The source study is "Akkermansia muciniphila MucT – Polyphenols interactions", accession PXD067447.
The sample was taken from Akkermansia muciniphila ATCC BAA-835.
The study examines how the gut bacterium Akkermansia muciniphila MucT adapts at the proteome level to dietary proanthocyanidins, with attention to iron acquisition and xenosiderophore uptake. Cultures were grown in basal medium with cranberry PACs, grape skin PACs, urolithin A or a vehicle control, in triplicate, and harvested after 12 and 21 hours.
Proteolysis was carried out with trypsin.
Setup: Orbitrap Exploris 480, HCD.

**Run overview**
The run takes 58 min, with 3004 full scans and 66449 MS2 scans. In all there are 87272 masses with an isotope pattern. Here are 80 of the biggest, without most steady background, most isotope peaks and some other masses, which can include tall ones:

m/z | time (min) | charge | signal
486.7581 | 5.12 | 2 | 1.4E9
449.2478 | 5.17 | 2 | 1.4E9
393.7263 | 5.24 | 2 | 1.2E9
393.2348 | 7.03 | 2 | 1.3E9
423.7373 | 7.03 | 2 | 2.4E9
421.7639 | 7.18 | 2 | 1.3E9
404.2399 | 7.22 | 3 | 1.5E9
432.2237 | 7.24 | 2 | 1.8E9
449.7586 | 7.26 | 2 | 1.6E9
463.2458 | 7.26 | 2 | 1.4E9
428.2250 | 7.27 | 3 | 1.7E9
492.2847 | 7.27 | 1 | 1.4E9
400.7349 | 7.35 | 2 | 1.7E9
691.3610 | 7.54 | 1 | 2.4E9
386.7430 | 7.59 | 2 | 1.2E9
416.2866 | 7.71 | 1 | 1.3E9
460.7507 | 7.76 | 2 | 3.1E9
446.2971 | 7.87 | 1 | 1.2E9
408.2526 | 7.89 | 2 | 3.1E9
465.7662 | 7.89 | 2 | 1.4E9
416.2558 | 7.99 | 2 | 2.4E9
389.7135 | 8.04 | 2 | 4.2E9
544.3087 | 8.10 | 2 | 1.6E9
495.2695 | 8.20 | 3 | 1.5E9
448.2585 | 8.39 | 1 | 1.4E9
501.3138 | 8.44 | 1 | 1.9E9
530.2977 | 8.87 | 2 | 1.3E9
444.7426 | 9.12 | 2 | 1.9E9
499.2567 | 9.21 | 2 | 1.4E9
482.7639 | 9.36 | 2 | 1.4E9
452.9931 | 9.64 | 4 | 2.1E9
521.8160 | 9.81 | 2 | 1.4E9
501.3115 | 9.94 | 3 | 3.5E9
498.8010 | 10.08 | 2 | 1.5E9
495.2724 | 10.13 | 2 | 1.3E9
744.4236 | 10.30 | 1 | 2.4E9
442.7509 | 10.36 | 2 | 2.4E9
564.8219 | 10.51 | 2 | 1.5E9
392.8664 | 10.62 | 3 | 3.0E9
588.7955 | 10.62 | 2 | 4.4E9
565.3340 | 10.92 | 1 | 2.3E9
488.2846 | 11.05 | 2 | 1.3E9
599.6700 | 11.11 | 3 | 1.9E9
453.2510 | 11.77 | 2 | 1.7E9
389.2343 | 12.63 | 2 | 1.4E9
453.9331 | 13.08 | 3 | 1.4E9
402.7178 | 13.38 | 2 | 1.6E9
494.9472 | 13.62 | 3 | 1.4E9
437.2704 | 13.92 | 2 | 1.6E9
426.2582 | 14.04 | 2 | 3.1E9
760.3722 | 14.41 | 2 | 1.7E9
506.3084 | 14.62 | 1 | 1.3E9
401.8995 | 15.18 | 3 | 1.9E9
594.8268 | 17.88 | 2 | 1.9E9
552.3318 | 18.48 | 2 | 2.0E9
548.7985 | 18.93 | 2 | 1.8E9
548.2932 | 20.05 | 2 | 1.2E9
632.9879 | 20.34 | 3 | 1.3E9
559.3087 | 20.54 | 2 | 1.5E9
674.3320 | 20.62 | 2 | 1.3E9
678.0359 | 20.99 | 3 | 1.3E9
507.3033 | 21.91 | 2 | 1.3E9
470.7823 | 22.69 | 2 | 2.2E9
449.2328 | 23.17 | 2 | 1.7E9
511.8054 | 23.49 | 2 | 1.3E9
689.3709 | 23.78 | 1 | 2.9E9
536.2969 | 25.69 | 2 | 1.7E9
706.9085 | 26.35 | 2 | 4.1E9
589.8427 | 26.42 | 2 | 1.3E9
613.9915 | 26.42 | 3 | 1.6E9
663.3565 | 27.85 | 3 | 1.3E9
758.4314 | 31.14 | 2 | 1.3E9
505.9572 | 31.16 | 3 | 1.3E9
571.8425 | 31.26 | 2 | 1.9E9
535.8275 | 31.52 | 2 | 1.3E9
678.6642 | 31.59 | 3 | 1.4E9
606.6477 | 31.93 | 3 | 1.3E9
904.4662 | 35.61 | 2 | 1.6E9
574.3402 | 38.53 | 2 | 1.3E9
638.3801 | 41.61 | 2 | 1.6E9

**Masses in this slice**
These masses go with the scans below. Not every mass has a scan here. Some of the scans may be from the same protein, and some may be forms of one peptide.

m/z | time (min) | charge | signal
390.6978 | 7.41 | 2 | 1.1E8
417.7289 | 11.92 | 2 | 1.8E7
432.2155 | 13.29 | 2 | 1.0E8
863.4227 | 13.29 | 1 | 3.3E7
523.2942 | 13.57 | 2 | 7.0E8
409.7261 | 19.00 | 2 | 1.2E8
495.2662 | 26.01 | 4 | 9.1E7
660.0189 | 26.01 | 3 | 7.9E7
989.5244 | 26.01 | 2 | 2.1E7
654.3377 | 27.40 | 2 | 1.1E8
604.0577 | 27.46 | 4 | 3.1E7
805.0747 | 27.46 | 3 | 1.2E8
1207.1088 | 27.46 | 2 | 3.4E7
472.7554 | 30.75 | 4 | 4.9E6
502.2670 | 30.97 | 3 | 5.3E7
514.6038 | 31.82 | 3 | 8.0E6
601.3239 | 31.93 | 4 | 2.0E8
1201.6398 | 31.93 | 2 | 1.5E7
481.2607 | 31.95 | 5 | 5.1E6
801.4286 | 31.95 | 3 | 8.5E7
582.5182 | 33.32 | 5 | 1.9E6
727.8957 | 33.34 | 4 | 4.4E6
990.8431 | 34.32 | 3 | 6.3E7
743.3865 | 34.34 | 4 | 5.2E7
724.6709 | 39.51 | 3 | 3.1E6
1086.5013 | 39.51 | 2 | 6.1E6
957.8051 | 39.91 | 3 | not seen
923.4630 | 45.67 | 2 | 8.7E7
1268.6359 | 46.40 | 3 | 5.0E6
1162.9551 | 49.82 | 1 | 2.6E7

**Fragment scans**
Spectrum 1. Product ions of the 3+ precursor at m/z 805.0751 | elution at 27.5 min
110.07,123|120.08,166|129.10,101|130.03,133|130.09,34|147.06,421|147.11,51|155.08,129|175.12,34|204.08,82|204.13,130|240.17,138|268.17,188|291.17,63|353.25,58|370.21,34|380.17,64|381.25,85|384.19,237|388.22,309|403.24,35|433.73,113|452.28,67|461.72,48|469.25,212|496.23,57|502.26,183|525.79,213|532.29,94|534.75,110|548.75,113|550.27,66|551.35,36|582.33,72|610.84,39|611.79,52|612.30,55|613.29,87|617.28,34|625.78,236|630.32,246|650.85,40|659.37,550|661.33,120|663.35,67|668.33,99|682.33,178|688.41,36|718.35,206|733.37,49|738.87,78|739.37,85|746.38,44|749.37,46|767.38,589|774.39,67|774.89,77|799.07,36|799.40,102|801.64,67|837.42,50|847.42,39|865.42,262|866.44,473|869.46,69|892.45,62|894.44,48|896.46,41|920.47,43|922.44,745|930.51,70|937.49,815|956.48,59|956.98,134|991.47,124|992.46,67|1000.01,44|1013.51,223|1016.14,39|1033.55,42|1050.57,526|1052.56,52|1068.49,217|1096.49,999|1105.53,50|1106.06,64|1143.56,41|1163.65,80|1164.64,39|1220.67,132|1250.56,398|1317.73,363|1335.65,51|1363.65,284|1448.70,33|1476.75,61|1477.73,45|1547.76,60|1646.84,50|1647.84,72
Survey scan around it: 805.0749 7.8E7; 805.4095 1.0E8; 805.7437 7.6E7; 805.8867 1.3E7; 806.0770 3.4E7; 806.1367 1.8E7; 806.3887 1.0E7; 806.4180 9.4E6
Peaks accounted for: y1 +K at 147.11, y2 +G at 204.13, y3 +S at 291.17, y4 +P at 388.22, y5 +N at 502.26, y6 +Q at 630.32, y7 +H at 767.38, y7++ at 384.19, y8 +V at 866.44, y8++ at 433.73, y9 +A at 937.49, y9++ at 469.25, y10 +I at 1050.57, y10++ at 525.79, y11 +L at 1163.65, y11++ at 582.33, y12 +G at 1220.67, y12++ at 610.84, y13 +P at 1317.73, y13++ at 659.37, y14++ +C[Propionamide] at 746.38, b3 +RVF at 403.24, b4 +E at 532.29, b5 +E at 661.33, b6 +G at 718.35, b7 +F at 865.42, b8 +G at 922.44, b8++ at 461.72, b9 +C[Propionamide] at 1096.49, b9++ at 548.75, b11 +PG at 1250.56, b11++ at 625.78, b12 +L at 1363.65, b12++ at 682.33, b13++ +I at 738.87, b14 +A at 1547.76, b14++ at 774.39, b15 +V at 1646.84, b16++ +H at 892.45, b17++ +Q at 956.48, b18++ +N at 1013.51, b20++ +PS at 1105.53, y1-H2O at 129.10, y1-NH3 at 130.09, y4-H2O at 370.21, y6-NH3 at 613.29, y7-H2O at 749.37, y10-NH3 at 1033.55, y13-NH3++ at 650.85, b2-NH3++ at 120.08, b7-H2O at 847.42, b11-NH3++ at 617.28, a8 at 894.44, a9 at 1068.49, a12 at 1335.65, precursor-H2O+++ at 799.07, precursor-NH3+++ at 799.40, int(PG) at 155.08, int(PGL) at 268.17, int(HQN) at 380.17, int(PGLI) at 381.25, int(PGLIA) at 452.28, int(PGLIAV) at 551.35, immonium H at 110.07, b13++ 13C at 739.37, b14++ 13C at 774.89, b17++ 13C at 956.98, b15 13C at 1647.84
Best match: RVFEEGFGC[Propionamide]PGLIAVHQNPSGK
Confidence: probable
Close rivals: none

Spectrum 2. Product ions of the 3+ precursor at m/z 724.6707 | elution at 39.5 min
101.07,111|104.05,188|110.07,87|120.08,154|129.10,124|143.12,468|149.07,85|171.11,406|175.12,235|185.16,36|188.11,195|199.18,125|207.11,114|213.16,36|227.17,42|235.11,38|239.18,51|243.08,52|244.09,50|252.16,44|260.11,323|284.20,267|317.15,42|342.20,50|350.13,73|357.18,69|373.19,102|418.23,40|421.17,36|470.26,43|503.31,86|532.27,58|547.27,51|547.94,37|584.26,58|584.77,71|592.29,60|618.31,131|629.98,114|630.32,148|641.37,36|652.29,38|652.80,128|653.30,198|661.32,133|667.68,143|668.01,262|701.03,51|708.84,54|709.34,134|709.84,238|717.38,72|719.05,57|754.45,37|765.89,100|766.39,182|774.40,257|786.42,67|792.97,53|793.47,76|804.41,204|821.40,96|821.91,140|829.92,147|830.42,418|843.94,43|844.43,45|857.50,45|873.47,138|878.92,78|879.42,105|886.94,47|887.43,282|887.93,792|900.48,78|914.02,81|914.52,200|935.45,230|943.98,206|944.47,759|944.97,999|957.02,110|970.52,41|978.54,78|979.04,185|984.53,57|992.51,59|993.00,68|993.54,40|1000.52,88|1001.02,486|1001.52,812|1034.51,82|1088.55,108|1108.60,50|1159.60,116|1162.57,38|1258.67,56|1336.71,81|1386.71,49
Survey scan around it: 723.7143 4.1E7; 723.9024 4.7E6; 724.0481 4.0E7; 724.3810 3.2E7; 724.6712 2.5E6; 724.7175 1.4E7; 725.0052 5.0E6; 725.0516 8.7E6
Peaks accounted for: y4 at 418.23, y5 +E at 547.27, y6 +A at 618.31, y7 +V at 717.38, y8 +S at 804.41, y9 +M at 935.45, y10 +V at 1034.51, y11 +Q at 1162.57, b2 +SF at 235.11, b3 +D at 350.13, b4 +A at 421.17, y1-H2O at 129.10, a2 at 207.11, immonium Q at 101.07, immonium M at 104.05, immonium F at 120.08
Best match: SFDAAAQDGFQVMSVAEAAEK
Confidence: probable
Close rivals: none

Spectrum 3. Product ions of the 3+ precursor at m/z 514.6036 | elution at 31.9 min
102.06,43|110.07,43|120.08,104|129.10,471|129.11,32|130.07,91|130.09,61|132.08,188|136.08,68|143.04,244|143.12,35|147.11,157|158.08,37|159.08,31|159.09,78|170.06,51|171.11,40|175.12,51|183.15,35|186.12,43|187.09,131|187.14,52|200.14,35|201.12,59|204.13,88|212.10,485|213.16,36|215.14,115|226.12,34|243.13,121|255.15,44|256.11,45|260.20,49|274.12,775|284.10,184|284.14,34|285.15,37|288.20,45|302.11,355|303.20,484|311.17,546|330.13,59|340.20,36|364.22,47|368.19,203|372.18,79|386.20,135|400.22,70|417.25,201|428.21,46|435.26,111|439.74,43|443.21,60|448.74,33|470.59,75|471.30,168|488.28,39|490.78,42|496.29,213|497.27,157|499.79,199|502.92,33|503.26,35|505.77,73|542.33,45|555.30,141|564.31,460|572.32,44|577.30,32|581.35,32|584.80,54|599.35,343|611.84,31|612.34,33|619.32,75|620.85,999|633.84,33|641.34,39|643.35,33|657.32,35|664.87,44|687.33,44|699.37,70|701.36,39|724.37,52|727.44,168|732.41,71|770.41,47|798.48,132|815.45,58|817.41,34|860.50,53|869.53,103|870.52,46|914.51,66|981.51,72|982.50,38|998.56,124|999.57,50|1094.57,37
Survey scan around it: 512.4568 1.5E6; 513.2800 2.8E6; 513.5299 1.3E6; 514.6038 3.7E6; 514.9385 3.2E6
Peaks accounted for: y1 +K at 147.11, y2 +L at 260.20, y4 +PN at 471.30, y5 +A at 542.33, y6 +G at 599.35, y7 +K at 727.44, y7++ at 364.22, y8 +A at 798.48, y9++ +A at 435.26, y10 +E at 998.56, y10++ at 499.79, y11++ +E at 564.31, y12++ +L at 620.85, b2 +DW at 302.11, y1-H2O at 129.10, y1-NH3 at 130.09, y10-H2O++ at 490.78, y11-H2O++ at 555.30, y12-H2O++ at 611.84, b2-H2O at 284.10, a2 at 274.12, int(KG) at 186.12, int(AK) at 200.14, int(PN) at 212.10, int(LE-CO) at 215.14, int(GAP) at 226.12, int(LE) at 243.13, int(EEA) at 330.13, int(LEE) at 372.18, int(EAAK) at 400.22, int(LEEA) at 443.21, immonium E at 102.06, immonium W at 159.09, y12-H2O++ 13C at 612.34
Best match: DWLEEAAKGAPNLK
Confidence: secure
Close rivals: none

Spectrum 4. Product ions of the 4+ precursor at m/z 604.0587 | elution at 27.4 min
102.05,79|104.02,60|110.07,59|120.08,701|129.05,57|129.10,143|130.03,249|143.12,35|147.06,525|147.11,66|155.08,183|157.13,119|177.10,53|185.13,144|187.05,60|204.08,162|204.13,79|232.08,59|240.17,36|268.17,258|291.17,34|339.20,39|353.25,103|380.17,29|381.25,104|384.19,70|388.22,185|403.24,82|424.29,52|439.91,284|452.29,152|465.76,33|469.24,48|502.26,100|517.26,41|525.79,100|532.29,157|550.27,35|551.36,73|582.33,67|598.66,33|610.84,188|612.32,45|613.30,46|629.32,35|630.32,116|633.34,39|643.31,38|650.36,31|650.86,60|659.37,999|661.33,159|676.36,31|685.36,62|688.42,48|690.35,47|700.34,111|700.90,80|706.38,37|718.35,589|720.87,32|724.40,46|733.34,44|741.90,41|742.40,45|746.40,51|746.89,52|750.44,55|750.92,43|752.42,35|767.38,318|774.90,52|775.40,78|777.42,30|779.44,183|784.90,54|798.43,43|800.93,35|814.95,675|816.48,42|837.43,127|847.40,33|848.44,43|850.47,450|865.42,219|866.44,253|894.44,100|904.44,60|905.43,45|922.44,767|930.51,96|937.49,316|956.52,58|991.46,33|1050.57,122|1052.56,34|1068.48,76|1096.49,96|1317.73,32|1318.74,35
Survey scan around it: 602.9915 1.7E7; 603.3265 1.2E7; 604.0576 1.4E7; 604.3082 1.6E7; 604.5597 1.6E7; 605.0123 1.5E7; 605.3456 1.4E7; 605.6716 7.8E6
The same neutral mass as scan 1, in a different charge state and at about the same time. Recurring here: that scan's y9, y9++, y10, y10++, y11++, y12++, y13 and y13++.
Peaks accounted for: y1 +K at 147.11, y2 +G at 204.13, y3 +S at 291.17, y4 +P at 388.22, y5 +N at 502.26, y6 +Q at 630.32, y7 +H at 767.38, y7++ at 384.19, y8 +V at 866.44, y9 +A at 937.49, y9++ at 469.24, y10 +I at 1050.57, y10++ at 525.79, y11++ +L at 582.33, y12++ +G at 610.84, y13 +P at 1317.73, y13++ at 659.37, y13+++ at 439.91, y15++ +GC[Propionamide] at 774.90, y16++ +F at 848.44, b3 +RVF at 403.24, b4 +E at 532.29, b5 +E at 661.33, b6 +G at 718.35, b7 +F at 865.42, b8 +G at 922.44, b9 +C[Propionamide] at 1096.49, y1-H2O at 129.10, y6-NH3 at 613.30, y13-H2O++ at 650.36, y13-NH3++ at 650.86, b2-NH3++ at 120.08, b5-H2O at 643.31, b6-H2O at 700.34, b7-H2O at 847.40, a5 at 633.34, a6 at 690.35, a7 at 837.43, a8 at 894.44, int(PG) at 155.08, int(IA-CO) at 157.13, int(IA) at 185.13, int(GC[Propionamide]-CO) at 204.08, int(GC[Propionamide]) at 232.08, int(PGL) at 268.17, int(HQN) at 380.17, int(PGLI) at 381.25, int(PGLIA) at 452.29, int(PGLIAV) at 551.36, immonium E at 102.05, immonium H at 110.07, y15++ 13C at 775.40
Best match: RVFEEGFGC[Propionamide]PGLIAVHQNPSGK
Confidence: probable
Close rivals: none

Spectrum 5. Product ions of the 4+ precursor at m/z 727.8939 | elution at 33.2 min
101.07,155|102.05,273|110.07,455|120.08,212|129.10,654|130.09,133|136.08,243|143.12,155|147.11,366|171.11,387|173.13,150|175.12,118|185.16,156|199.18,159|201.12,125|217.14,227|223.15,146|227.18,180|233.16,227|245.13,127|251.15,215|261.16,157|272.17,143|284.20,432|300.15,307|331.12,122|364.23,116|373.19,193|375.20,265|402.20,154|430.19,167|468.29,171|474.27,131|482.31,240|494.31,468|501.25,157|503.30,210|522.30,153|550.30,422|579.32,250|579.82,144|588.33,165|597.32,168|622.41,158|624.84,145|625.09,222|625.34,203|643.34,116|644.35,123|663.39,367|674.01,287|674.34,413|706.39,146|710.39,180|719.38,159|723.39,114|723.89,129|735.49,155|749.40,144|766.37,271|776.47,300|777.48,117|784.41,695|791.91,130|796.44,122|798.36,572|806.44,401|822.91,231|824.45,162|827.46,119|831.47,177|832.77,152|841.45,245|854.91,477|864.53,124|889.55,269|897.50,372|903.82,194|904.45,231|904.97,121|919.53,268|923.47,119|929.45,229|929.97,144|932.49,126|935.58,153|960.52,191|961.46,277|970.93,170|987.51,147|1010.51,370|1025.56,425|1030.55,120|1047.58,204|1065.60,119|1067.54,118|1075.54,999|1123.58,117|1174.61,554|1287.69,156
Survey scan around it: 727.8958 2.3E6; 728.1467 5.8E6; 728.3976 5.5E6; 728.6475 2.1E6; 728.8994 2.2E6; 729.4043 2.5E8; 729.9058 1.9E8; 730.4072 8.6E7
Peaks accounted for: y1 +K at 147.11, y4 +PHL at 494.31, y5 +K at 622.41, y6 +I at 735.49, y7 +E at 864.53, y8 +A at 935.58, y8++ at 468.29, y14++ at 796.44, y18++ at 1010.51, y18+++ at 674.01, y20++ +LL at 1123.58, y20+++ at 749.40, y22+++ +HI at 832.77, b3 +ADI at 300.15, b5 +IH at 550.30, b6 +I at 663.39, b7 +L at 776.47, b8 +L at 889.55, b15++ at 791.91, b16++ +V at 841.45, b18++ +YE at 987.51, y1-H2O at 129.10, y1-NH3 at 130.09, y9-NH3 at 1047.58, y13-NH3++ at 719.38, a5 at 522.30, precursor-H2O++++ at 723.39, int(IIH) at 364.23, immonium E at 102.05, immonium H at 110.07, immonium Y at 136.08, y18+++ 13C at 674.34
Best match: ADIIHILLPDESHGAVYEAEIKPHLK
Confidence: secure
Close rivals: none

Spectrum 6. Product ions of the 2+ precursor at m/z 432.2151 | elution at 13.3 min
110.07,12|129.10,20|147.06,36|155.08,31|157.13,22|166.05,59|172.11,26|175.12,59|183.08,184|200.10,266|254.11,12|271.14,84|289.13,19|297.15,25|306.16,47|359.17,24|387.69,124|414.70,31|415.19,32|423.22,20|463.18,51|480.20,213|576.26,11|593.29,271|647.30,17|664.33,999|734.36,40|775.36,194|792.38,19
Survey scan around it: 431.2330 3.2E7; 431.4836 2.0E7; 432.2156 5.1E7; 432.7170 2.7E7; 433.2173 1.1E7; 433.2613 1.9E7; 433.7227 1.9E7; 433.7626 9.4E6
Peaks accounted for: y1 +R at 175.12, y2 +M at 306.16, y3 +C[Propionamide] at 480.20, y4 +L at 593.29, y4++ at 297.15, y5 +A at 664.33, y6 +Q at 792.38, b2 +AQ at 200.10, b3 +A at 271.14, y2-NH3 at 289.13, y3-NH3 at 463.18, y4-NH3 at 576.26, y5-NH3 at 647.30, y6-NH3 at 775.36, b2-NH3 at 183.08, b3-NH3 at 254.11, a2 at 172.11, int(ALC[Propionamide]) at 359.17
Best match: AQALC[Propionamide]MR
Confidence: probable
Close rivals: none

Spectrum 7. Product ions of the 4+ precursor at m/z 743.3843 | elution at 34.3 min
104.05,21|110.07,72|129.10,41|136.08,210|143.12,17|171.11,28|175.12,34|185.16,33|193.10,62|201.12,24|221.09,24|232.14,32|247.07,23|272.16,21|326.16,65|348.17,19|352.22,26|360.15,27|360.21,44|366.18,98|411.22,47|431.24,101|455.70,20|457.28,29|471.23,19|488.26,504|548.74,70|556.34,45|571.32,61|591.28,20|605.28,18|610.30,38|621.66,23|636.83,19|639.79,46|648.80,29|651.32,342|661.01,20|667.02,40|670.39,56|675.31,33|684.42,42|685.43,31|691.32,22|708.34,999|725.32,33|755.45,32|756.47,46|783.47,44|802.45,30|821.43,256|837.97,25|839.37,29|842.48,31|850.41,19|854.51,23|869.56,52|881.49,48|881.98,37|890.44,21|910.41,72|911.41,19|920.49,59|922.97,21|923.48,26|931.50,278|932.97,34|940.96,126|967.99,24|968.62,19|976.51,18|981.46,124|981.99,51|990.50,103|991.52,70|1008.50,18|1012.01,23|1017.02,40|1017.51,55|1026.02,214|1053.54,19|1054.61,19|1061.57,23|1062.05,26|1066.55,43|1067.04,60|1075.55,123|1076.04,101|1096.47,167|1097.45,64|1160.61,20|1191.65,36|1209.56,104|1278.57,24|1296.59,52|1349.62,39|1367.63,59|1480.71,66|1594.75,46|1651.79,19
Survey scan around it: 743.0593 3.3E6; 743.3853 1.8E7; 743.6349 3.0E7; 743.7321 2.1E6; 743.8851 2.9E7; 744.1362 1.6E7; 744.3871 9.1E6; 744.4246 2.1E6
Peaks accounted for: y1 +R at 175.12, y2 +G at 232.14, y4 +AQ at 431.24, y5 +G at 488.26, y6 +Y at 651.32, y6++ at 326.16, y7 +G at 708.34, y8 +I at 821.43, y8++ at 411.22, y9 +V at 920.49, y12 +TVA at 1191.65, y16++ at 802.45, y17++ +A at 837.97, y18++ +S at 881.49, b2 +MD at 247.07, b5 +IIH at 610.30, b6 +D at 725.32, b7 +N at 839.37, b8 +A at 910.41, b8++ at 455.70, b10 +AD at 1096.47, b10++ at 548.74, b11 +L at 1209.56, b11++ at 605.28, b12 +S at 1296.59, b12++ at 648.80, b13 +A at 1367.63, b14 +L at 1480.71, b15 +N at 1594.75, b17++ +GK at 890.44, b18++ +T at 940.96, b19++ +V at 990.50, b20++ +A at 1026.02, b21++ +V at 1075.55, b23++ +IG at 1160.61, y5-NH3 at 471.23, y7-NH3 at 691.32, b12-H2O at 1278.57, b12-H2O++ at 639.79, b13-H2O at 1349.62, b13-H2O++ at 675.31, b19-NH3++ at 981.99, b20-H2O++ at 1017.02, b20-NH3++ at 1017.51, b21-H2O++ at 1066.55, b21-NH3++ at 1067.04, int(VA-CO) at 143.12, int(VA) at 171.11, int(GY-CO) at 193.10, int(LS) at 201.12, int(GY) at 221.09, int(LSA) at 272.16, int(IHD) at 366.18, immonium M at 104.05, immonium H at 110.07, immonium Y at 136.08
Best match: MDIIHDNAADLSALNGKTVAVIGYGAQGR
Confidence: secure
Close rivals: none
Probably mixed in: FGGQEVIAGNIIIR (2+, m/z 743.92): y6 at 685.43, y7 at 756.47, y8 at 869.56, y9 at 968.62

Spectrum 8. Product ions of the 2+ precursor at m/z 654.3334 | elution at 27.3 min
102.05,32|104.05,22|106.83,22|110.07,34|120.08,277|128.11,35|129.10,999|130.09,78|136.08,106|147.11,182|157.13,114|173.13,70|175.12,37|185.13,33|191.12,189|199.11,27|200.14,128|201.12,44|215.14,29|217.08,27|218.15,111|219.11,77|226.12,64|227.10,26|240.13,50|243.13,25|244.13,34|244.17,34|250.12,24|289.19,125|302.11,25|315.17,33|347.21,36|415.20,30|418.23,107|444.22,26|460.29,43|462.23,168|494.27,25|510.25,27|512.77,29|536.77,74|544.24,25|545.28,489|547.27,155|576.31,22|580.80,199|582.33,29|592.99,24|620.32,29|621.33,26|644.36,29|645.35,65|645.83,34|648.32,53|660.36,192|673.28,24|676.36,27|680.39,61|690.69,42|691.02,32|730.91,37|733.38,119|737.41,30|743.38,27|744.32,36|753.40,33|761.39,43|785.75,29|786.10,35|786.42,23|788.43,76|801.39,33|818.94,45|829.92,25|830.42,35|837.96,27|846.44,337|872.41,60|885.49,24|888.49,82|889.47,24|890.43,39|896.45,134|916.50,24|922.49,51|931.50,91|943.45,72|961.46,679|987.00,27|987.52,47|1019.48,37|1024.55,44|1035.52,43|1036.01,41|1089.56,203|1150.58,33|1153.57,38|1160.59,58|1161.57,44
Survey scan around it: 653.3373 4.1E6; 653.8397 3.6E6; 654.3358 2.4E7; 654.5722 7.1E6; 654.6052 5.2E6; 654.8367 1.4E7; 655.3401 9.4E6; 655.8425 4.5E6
Peaks accounted for: y1 +K at 147.11, y2 +A at 218.15, y3 +A at 289.19, y4 +E at 418.23, y5 +E at 547.27, y6 +L at 660.36, y7 +W at 846.44, y8 +D at 961.46, y9 +K at 1089.56, y9++ at 545.28, y10 +A at 1160.59, y10++ at 580.80, b2 +FA at 219.11, b3 +K at 347.21, b4 +D at 462.23, b5 +W at 648.32, b7 +LE at 890.43, b8 +E at 1019.48, b8++ at 510.25, y1-H2O at 129.10, y1-NH3 at 130.09, y2-H2O at 200.14, y2-NH3 at 201.12, y8-H2O at 943.45, b4-H2O at 444.22, b6-H2O at 743.38, a2 at 191.12, a5 at 620.32, int(LE-CO) at 215.14, int(LE) at 243.13, int(KD) at 244.13, int(DW) at 302.11, int(AKD) at 315.17, int(DWL) at 415.20, int(DWLE) at 544.24, immonium E at 102.05, immonium F at 120.08
Best match: FAKDWLEEAAK
Confidence: secure
Close rivals: none
Probably mixed in: VTDDNPEGKYQTLEKYGTDLTAR (4+, m/z 654.32): y1 at 175.12, y6 at 676.36, y7 at 733.38, y8 at 896.45, y9 at 1024.55

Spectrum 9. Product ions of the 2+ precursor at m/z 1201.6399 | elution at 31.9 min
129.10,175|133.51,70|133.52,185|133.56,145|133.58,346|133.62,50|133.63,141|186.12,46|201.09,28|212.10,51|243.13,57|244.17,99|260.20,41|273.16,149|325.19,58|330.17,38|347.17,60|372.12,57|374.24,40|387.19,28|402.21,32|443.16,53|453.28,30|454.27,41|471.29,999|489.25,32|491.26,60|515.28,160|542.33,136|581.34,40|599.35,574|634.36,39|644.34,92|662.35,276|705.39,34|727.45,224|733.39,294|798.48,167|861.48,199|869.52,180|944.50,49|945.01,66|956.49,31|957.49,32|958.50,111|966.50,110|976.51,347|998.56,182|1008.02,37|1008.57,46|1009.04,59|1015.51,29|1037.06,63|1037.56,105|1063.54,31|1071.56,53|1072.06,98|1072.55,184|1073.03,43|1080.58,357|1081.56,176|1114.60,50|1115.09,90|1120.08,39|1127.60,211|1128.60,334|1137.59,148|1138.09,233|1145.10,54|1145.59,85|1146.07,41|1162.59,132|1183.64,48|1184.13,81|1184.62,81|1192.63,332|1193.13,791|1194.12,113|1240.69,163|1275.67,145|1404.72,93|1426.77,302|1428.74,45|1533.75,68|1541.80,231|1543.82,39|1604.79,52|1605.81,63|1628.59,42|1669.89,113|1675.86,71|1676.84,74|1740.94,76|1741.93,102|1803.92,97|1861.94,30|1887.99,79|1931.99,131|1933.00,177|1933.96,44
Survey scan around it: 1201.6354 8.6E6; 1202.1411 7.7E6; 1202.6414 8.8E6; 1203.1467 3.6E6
Relative to scan 3, this peptide measures about 860.48 Da heavier. Recurring here: that scan's y2, y4, y5, y6, y7, y8 and y10. Moved by the same mass: scan 3's b2 to 1162.59 (b10 here).
Peaks accounted for: y2 +LK at 260.20, y3 +N at 374.24, y4 +P at 471.29, y5 +A at 542.33, y6 +G at 599.35, y7 +K at 727.45, y8 +A at 798.48, y9 +A at 869.52, y10 +E at 998.56, y11 +E at 1127.60, y12 +L at 1240.69, y13 +W at 1426.77, y14 +D at 1541.80, y15 +K at 1669.89, y16 +A at 1740.94, y17 +F at 1887.99, y17++ at 944.50, y19++ +GK at 1037.06, y20++ +S at 1080.58, y21++ +E at 1145.10, b2 +IE at 243.13, b3 +S at 330.17, b4 +G at 387.19, b5 +K at 515.28, b6 +F at 662.35, b7 +A at 733.39, b8 +K at 861.48, b9 +D at 976.51, b10 +W at 1162.59, b11 +L at 1275.67, b12 +E at 1404.72, b13 +E at 1533.75, b14 +A at 1604.79, b16 +AK at 1803.92, b18 +GA at 1931.99, b18++ at 966.50, b21++ +PNL at 1128.60, y1-H2O at 129.10, y4-H2O at 453.28, y4-NH3 at 454.27, y20-H2O++ at 1071.56, b6-H2O at 644.34, b9-H2O at 958.50, b18-H2O++ at 957.49, b20-NH3++ at 1063.54, b21-NH3++ at 1120.08, a6 at 634.36, a7 at 705.39, precursor-H2O++ at 1192.63, precursor-NH3++ at 1193.13, int(GK) at 186.12, int(EA) at 201.09, int(PN) at 212.10, int(SGK) at 273.16, int(PNL) at 325.19, y17++ 13C at 945.01, y19++ 13C at 1037.56, y20-H2O++ 13C at 1072.06, y21++ 13C at 1145.59, b18 13C at 1933.00
Best match: IESGKFAKDWLEEAAKGAPNLK
Confidence: secure
Close rivals: none

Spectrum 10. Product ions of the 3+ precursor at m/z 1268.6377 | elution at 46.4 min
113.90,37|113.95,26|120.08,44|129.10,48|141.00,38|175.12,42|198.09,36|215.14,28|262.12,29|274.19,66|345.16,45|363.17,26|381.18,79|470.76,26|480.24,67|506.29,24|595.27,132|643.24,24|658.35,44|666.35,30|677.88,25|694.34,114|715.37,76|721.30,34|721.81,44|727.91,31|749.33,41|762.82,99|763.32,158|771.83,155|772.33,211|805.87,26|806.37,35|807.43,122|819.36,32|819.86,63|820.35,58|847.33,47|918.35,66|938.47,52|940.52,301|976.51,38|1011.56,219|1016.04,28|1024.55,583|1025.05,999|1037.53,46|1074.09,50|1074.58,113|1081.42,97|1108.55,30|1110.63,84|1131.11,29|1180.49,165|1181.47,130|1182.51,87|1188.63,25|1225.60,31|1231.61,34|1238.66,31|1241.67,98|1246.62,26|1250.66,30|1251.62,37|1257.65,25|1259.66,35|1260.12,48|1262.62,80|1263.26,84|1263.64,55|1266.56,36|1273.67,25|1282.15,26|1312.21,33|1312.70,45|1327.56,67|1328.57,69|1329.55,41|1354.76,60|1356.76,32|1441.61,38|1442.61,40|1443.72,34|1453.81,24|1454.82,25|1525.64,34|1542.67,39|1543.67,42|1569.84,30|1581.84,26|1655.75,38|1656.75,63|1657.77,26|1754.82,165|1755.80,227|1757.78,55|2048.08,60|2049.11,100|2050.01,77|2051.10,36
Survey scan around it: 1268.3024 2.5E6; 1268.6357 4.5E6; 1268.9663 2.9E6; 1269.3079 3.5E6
Peaks accounted for: y1 +R at 175.12, y2 +V at 274.19, y6 at 658.35, y7 +G at 715.37, y9 +PK at 940.52, y9++ at 470.76, y10 +A at 1011.56, y10++ at 506.29, y11 +V at 1110.63, y12 +M at 1241.67, y13 +I at 1354.76, y13++ at 677.88, y14 +V at 1453.81, y20 at 2048.08, y20++ at 1024.55, y21++ +V at 1074.09, b2 +TL at 215.14, b11 at 1182.51, b15 at 1657.77, y20-NH3++ at 1016.04, precursor-H2O+++ at 1262.62, int(FNT-H2O) at 345.16, int(FNT) at 363.17, int(PPAD) at 381.18, int(PPADV) at 480.24, int(PPADVD) at 595.27, immonium F at 120.08, y20++ 13C at 1025.05, y21++ 13C at 1074.58, y14 13C at 1454.82
Best match: TLCCSHGFAYVFNTIVPPADVDVIMVAPKGPGTEVR
Confidence: probable
Close rivals: none

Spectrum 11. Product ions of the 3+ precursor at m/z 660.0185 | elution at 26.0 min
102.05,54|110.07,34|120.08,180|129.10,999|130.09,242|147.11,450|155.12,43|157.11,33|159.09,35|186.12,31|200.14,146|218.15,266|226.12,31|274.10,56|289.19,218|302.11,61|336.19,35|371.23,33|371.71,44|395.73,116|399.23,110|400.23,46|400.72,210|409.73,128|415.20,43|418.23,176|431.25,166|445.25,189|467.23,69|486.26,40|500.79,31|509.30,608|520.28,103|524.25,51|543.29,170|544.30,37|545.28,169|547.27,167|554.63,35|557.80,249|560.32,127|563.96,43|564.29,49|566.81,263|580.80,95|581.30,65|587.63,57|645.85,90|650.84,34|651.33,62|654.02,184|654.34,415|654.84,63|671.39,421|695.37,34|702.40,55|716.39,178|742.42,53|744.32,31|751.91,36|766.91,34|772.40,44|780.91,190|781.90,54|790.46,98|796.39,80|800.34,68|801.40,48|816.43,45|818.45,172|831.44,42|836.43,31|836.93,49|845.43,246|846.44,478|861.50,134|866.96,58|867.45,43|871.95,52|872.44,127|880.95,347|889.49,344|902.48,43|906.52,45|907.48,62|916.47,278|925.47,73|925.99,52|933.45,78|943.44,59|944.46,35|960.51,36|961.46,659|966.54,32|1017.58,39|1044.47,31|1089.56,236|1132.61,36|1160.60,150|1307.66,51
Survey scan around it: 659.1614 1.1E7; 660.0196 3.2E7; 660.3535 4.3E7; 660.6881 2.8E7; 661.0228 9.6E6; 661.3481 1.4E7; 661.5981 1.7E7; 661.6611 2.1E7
Against scan 8, the neutral mass is about 670.38 Da heavier. Shared peaks include that scan's y4, y5, y7, y8, y9, y9++, y10 and y10++. Moved by the same mass, divided by the ion's charge: scan 8's b2 to 889.49 (b8 here), b3 to 1017.58 (b9 here), b4 to 1132.61 (b10 here), b8++ to 845.43 (b14++ here).
Peaks accounted for: y1 +K at 147.11, y2 +A at 218.15, y3 +A at 289.19, y4 +E at 418.23, y5 +E at 547.27, y7 +WL at 846.44, y8 +D at 961.46, y9 +K at 1089.56, y9++ at 545.28, y10 +A at 1160.60, y10++ at 580.80, y11 +F at 1307.66, b3 +RIE at 399.23, b4 +S at 486.26, b5 +G at 543.29, b6 +K at 671.39, b6++ at 336.19, b7 +F at 818.45, b7++ at 409.73, b8 +A at 889.49, b8++ at 445.25, b9 +K at 1017.58, b9++ at 509.30, b10 +D at 1132.61, b10++ at 566.81, b12++ +WL at 716.39, b13++ +E at 780.91, b14++ +E at 845.43, b15++ +A at 880.95, b16++ +A at 916.47, y1-H2O at 129.10, y1-NH3 at 130.09, y2-H2O at 200.14, y8-H2O at 943.44, y14-NH3++ at 781.90, b7-H2O++ at 400.72, b9-NH3++ at 500.79, b10-H2O++ at 557.80, b11-H2O++ at 650.84, b11-NH3++ at 651.33, b13-NH3++ at 772.40, b14-H2O++ at 836.43, b15-H2O++ at 871.95, b15-NH3++ at 872.44, a7 at 790.46, a8 at 861.50, precursor-H2O+++ at 654.02, int(GK) at 186.12, int(ESG) at 274.10, int(DW) at 302.11, int(DWL) at 415.20, immonium E at 102.05, immonium F at 120.08, immonium W at 159.09, b14-H2O++ 13C at 836.93
Best match: RIESGKFAKDWLEEAAK
Confidence: secure
Close rivals: none

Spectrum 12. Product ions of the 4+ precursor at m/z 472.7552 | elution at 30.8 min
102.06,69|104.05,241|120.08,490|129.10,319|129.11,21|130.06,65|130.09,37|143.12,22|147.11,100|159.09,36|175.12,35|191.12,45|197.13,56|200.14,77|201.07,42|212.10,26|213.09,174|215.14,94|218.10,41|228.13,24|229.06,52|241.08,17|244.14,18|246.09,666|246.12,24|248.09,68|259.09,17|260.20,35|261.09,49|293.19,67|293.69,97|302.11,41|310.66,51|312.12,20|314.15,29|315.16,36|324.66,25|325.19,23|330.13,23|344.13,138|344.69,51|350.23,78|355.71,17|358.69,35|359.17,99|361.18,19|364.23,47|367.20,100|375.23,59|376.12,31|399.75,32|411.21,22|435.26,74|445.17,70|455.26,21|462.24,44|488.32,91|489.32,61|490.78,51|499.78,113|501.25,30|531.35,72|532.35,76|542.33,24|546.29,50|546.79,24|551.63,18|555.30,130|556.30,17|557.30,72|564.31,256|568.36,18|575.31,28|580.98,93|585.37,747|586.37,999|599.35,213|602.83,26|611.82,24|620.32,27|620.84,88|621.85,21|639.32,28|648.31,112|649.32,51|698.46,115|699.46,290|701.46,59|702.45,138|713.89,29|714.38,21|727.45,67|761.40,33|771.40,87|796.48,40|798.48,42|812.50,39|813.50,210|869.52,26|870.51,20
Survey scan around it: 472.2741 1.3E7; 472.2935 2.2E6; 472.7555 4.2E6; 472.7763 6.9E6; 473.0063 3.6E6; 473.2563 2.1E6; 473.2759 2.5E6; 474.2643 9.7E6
Against scan 3, the neutral mass is about 346.20 Da heavier. Recurring here: that scan's y6, y7, y7++, y8, y9++, y10++, y11++ and y12++. Shifted by that mass: that scan's b2 to 648.31 (b5 here).
Peaks accounted for: y1 +K at 147.11, y2 +L at 260.20, y5 +APN at 542.33, y6 +G at 599.35, y7 +K at 727.45, y7++ at 364.23, y8 +A at 798.48, y8++ at 399.75, y9 +A at 869.52, y9++ at 435.26, y10++ +E at 499.78, y11++ +E at 564.31, y12++ +L at 620.84, y13++ +W at 713.89, y14++ +D at 771.40, y15+++ +K at 557.30, y16+++ +A at 580.98, b4 at 462.24, b5 +W at 648.31, b5++ at 324.66, b6 +L at 761.40, y1-H2O at 129.10, y1-NH3 at 130.09, y7-NH3++ at 355.71, y10-H2O++ at 490.78, y11-H2O++ at 555.30, b8-H2O++ at 501.25, a2 at 191.12, a5 at 620.32, int(EEA-H2O) at 312.12, int(PNL) at 325.19, int(EEA) at 330.13, immonium E at 102.06, immonium F at 120.08, immonium W at 159.09
Best match: FAKDWLEEAAKGAPNLK
Confidence: secure
Close rivals: none

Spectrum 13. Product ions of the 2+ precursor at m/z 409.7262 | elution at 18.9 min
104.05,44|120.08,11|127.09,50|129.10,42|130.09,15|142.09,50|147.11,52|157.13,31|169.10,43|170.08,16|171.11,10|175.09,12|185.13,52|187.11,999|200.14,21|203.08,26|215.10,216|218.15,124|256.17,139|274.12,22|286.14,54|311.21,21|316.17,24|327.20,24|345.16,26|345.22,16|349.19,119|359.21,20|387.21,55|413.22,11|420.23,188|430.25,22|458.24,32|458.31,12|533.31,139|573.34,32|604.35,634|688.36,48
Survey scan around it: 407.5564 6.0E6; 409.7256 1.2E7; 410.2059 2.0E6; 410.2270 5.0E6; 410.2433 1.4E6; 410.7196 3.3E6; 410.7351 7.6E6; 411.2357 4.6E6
Peaks accounted for: y1 +K at 147.11, y2 +A at 218.15, y3 +M at 349.19, y4 +A at 420.23, y5 +L at 533.31, y6 +A at 604.35, b2 +DV at 215.10, b3 +A at 286.14, y1-H2O at 129.10, y1-NH3 at 130.09, y2-H2O at 200.14, a2 at 187.11, int(AL-CO) at 157.13, int(VA) at 171.11, int(AM-CO) at 175.09, int(AL) at 185.13, int(AM) at 203.08, int(ALA) at 256.17, int(AMA) at 274.12, int(LAM) at 316.17, int(ALAM) at 387.21, immonium M at 104.05
Best match: DVALAMAK
Confidence: secure
Close rivals: none

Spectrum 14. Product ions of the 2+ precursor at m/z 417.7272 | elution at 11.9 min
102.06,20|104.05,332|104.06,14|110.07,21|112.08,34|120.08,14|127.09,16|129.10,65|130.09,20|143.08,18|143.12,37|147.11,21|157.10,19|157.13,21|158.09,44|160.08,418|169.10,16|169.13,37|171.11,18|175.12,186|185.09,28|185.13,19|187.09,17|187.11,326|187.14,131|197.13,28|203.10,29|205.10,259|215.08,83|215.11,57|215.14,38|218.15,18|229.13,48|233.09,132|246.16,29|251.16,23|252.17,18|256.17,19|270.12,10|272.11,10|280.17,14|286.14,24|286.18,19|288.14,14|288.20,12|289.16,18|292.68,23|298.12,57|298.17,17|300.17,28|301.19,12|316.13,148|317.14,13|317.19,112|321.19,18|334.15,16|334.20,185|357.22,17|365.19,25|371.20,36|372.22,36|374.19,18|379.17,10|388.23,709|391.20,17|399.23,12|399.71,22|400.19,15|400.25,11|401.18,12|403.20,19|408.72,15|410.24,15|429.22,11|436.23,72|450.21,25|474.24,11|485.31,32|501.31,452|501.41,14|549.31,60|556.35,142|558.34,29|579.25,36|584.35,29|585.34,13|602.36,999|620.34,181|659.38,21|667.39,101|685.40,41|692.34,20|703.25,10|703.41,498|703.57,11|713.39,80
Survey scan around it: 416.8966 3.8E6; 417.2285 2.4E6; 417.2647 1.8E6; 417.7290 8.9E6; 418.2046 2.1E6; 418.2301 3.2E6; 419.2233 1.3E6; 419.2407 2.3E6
Compared with scan 13, the neutral mass is about 16.00 Da heavier. Recurring here: that scan's b3, y1 and y2. Shifted by that mass: that scan's y3 to 365.19, y4 to 436.23, y5 to 549.31, y6 to 620.34.
Peaks accounted for: y1 +K at 147.11, y2 +A at 218.15, y3 +M[Oxidation] at 365.19, y4 +A at 436.23, y5 +L at 549.31, y6 +A at 620.34, b3 +DVA at 286.14, b4 +L at 399.23, y1-H2O at 129.10, y1-NH3 at 130.09, y3-CH4SO at 301.19, y4-CH4SO at 372.22, y6-CH4SO at 556.35, a2 at 187.11, precursor-H2O++ at 408.72, immonium M at 104.05
Best match: DVALAM[Oxidation]AK
Confidence: probable
Close rivals: none
Probably mixed in: AALEACTR (2+, m/z 417.71): b2 at 143.08, y1 at 175.12, b3 at 256.17, y4 at 450.21, y5 at 579.25, y6 at 692.34

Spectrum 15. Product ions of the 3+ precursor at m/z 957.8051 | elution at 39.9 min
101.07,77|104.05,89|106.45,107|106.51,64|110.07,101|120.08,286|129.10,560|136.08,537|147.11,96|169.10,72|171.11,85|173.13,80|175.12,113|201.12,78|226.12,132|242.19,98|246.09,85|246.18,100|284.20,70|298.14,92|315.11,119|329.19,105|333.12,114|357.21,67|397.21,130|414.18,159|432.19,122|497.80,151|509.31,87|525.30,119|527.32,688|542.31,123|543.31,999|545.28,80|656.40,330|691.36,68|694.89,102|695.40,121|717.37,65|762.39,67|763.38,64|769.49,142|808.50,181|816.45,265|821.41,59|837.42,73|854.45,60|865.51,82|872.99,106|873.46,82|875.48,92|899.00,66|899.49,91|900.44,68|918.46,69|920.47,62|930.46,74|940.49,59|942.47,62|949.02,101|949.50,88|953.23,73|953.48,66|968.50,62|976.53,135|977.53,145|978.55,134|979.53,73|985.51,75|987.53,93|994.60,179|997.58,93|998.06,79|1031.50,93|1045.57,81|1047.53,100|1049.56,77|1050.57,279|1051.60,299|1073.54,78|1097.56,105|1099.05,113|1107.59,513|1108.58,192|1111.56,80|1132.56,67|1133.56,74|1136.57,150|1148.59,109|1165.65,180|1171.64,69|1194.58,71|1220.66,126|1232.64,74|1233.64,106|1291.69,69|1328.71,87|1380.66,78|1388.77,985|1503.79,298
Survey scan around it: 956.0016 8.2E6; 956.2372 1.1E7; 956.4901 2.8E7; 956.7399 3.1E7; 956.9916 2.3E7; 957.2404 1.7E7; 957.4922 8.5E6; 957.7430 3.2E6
Peaks accounted for: y1 +K at 147.11, y2 +V at 246.18, y5 +PAE at 543.31, y6 +L at 656.40, y7 +I at 769.49, y9 +PQ at 994.60, y9++ at 497.80, y10 +G at 1051.60, y11 +N at 1165.65, y12 +Y at 1328.71, b2 +MN at 246.09, b3 +S at 333.12, b4 +V at 432.19, b5 +I at 545.28, y1-H2O at 129.10, y3-H2O at 357.21, y5-H2O at 525.30, y20-H2O++ at 1111.56, b3-H2O at 315.11, b4-H2O at 414.18, int(PAE) at 298.14, int(PAEV) at 397.21, immonium Q at 101.07, immonium M at 104.05, immonium F at 120.08, immonium Y at 136.08
Best match: MNSVISNTAEFGEYYNGPQILPAEVK
Confidence: secure
Close rivals: none
Probably mixed in: GLIKDPALGPVSANFLFR (2+, m/z 958.04): b2 at 171.11, y1 at 175.12, b3 at 284.20, b5 at 527.32, y7 at 854.45, y9 at 1050.57, y10 at 1107.59, y13 at 1388.77, y14 at 1503.79

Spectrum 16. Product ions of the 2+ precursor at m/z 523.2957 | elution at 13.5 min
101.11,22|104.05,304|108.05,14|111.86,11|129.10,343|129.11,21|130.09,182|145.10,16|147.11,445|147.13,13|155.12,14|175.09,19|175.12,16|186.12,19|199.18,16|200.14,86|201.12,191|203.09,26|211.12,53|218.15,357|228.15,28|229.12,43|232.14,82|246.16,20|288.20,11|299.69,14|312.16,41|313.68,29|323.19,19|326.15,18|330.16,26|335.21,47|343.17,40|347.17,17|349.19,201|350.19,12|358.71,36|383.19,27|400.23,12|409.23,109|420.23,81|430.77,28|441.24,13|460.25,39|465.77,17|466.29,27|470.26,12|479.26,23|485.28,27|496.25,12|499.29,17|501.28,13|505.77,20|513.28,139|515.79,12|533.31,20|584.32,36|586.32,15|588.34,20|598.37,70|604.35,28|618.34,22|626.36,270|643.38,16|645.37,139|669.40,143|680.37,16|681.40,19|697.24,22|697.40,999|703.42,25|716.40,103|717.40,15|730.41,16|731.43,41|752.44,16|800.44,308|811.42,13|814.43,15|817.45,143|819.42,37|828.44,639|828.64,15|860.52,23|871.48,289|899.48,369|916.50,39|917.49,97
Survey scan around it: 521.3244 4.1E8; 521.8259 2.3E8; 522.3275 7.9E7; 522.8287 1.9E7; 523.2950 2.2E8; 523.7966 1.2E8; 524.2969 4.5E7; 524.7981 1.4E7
Relative to scan 13, the neutral mass is about 227.14 Da heavier. Recurring here: that scan's y1, y2, y3, y4, y5 and y6. Moved by the same mass: scan 13's b3 to 513.28 (b5 here).
Peaks accounted for: y1 +K at 147.11, y2 +A at 218.15, y3 +M at 349.19, y4 +A at 420.23, y5 +L at 533.31, y6 +A at 604.35, y7 +V at 703.42, b2 +AR at 228.15, b3 +D at 343.17, b5 +VA at 513.28, b6 +L at 626.36, b6++ at 313.68, b7 +A at 697.40, b8 +M at 828.44, b9 +A at 899.48, y1-H2O at 129.10, y1-NH3 at 130.09, y2-H2O at 200.14, y2-NH3 at 201.12, y9-NH3++ at 479.26, b2-NH3 at 211.12, b3-NH3 at 326.15, b5-NH3 at 496.25, b7-NH3 at 680.37, a5 at 485.28, a6 at 598.37, a7 at 669.40, a8 at 800.44, a9 at 871.48, int(AM-CO) at 175.09, int(AM) at 203.09, immonium K at 101.11, immonium M at 104.05, immonium R at 129.11
Best match: ARDVALAMAK
Confidence: secure
Close rivals: none

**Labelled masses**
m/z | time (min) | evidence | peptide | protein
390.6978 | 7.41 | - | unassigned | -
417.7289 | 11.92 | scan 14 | DVALAM[Oxidation]AK | ilvC
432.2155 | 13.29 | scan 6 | AQALC[Propionamide]MR | ilvC
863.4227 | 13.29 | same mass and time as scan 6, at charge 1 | AQALC[Propionamide]MR | ilvC
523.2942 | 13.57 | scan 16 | ARDVALAMAK | ilvC
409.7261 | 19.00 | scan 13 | DVALAMAK | ilvC
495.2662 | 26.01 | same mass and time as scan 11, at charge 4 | RIESGKFAKDWLEEAAK | ilvC
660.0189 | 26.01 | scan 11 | RIESGKFAKDWLEEAAK | ilvC
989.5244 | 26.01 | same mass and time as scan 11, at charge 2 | RIESGKFAKDWLEEAAK | ilvC
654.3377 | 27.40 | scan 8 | FAKDWLEEAAK | ilvC
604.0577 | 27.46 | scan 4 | RVFEEGFGC[Propionamide]PGLIAVHQNPSGK | ilvC
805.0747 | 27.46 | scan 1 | RVFEEGFGC[Propionamide]PGLIAVHQNPSGK | ilvC
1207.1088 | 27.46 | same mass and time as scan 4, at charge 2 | RVFEEGFGC[Propionamide]PGLIAVHQNPSGK | ilvC
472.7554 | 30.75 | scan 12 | FAKDWLEEAAKGAPNLK | ilvC
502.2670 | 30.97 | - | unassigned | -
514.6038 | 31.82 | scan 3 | DWLEEAAKGAPNLK | ilvC
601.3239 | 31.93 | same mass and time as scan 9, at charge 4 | IESGKFAKDWLEEAAKGAPNLK | ilvC
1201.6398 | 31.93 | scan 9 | IESGKFAKDWLEEAAKGAPNLK | ilvC
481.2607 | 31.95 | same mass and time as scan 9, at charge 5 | IESGKFAKDWLEEAAKGAPNLK | ilvC
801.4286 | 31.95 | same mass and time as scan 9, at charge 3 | IESGKFAKDWLEEAAKGAPNLK | ilvC
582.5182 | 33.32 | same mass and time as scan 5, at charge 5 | ADIIHILLPDESHGAVYEAEIKPHLK | ilvC
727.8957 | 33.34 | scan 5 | ADIIHILLPDESHGAVYEAEIKPHLK | ilvC
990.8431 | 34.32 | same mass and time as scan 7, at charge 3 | MDIIHDNAADLSALNGKTVAVIGYGAQGR | ilvC
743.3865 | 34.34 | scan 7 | MDIIHDNAADLSALNGKTVAVIGYGAQGR | ilvC
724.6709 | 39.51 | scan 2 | SFDAAAQDGFQVMSVAEAAEK | ilvC
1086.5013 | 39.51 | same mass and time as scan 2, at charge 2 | SFDAAAQDGFQVMSVAEAAEK | ilvC
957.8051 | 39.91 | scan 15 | MNSVISNTAEFGEYYNGPQILPAEVK | ilvC
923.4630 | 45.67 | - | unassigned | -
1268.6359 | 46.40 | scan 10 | TLCCSHGFAYVFNTIVPPADVDVIMVAPKGPGTEVR | ilvC
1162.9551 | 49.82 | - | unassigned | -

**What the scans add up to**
- Scans 1, 2, 3, 4, 5, 6, 7, 8, 9, 10, 11, 12, 13, 14, 15 and 16: 14 peptides of Ketol-acid reductoisomerase (NADP(+)) (ilvC, B2URB8). These scans cover residues 1-36, 51-97, 101-168, 245-270 and 279-301 of its 326 residues.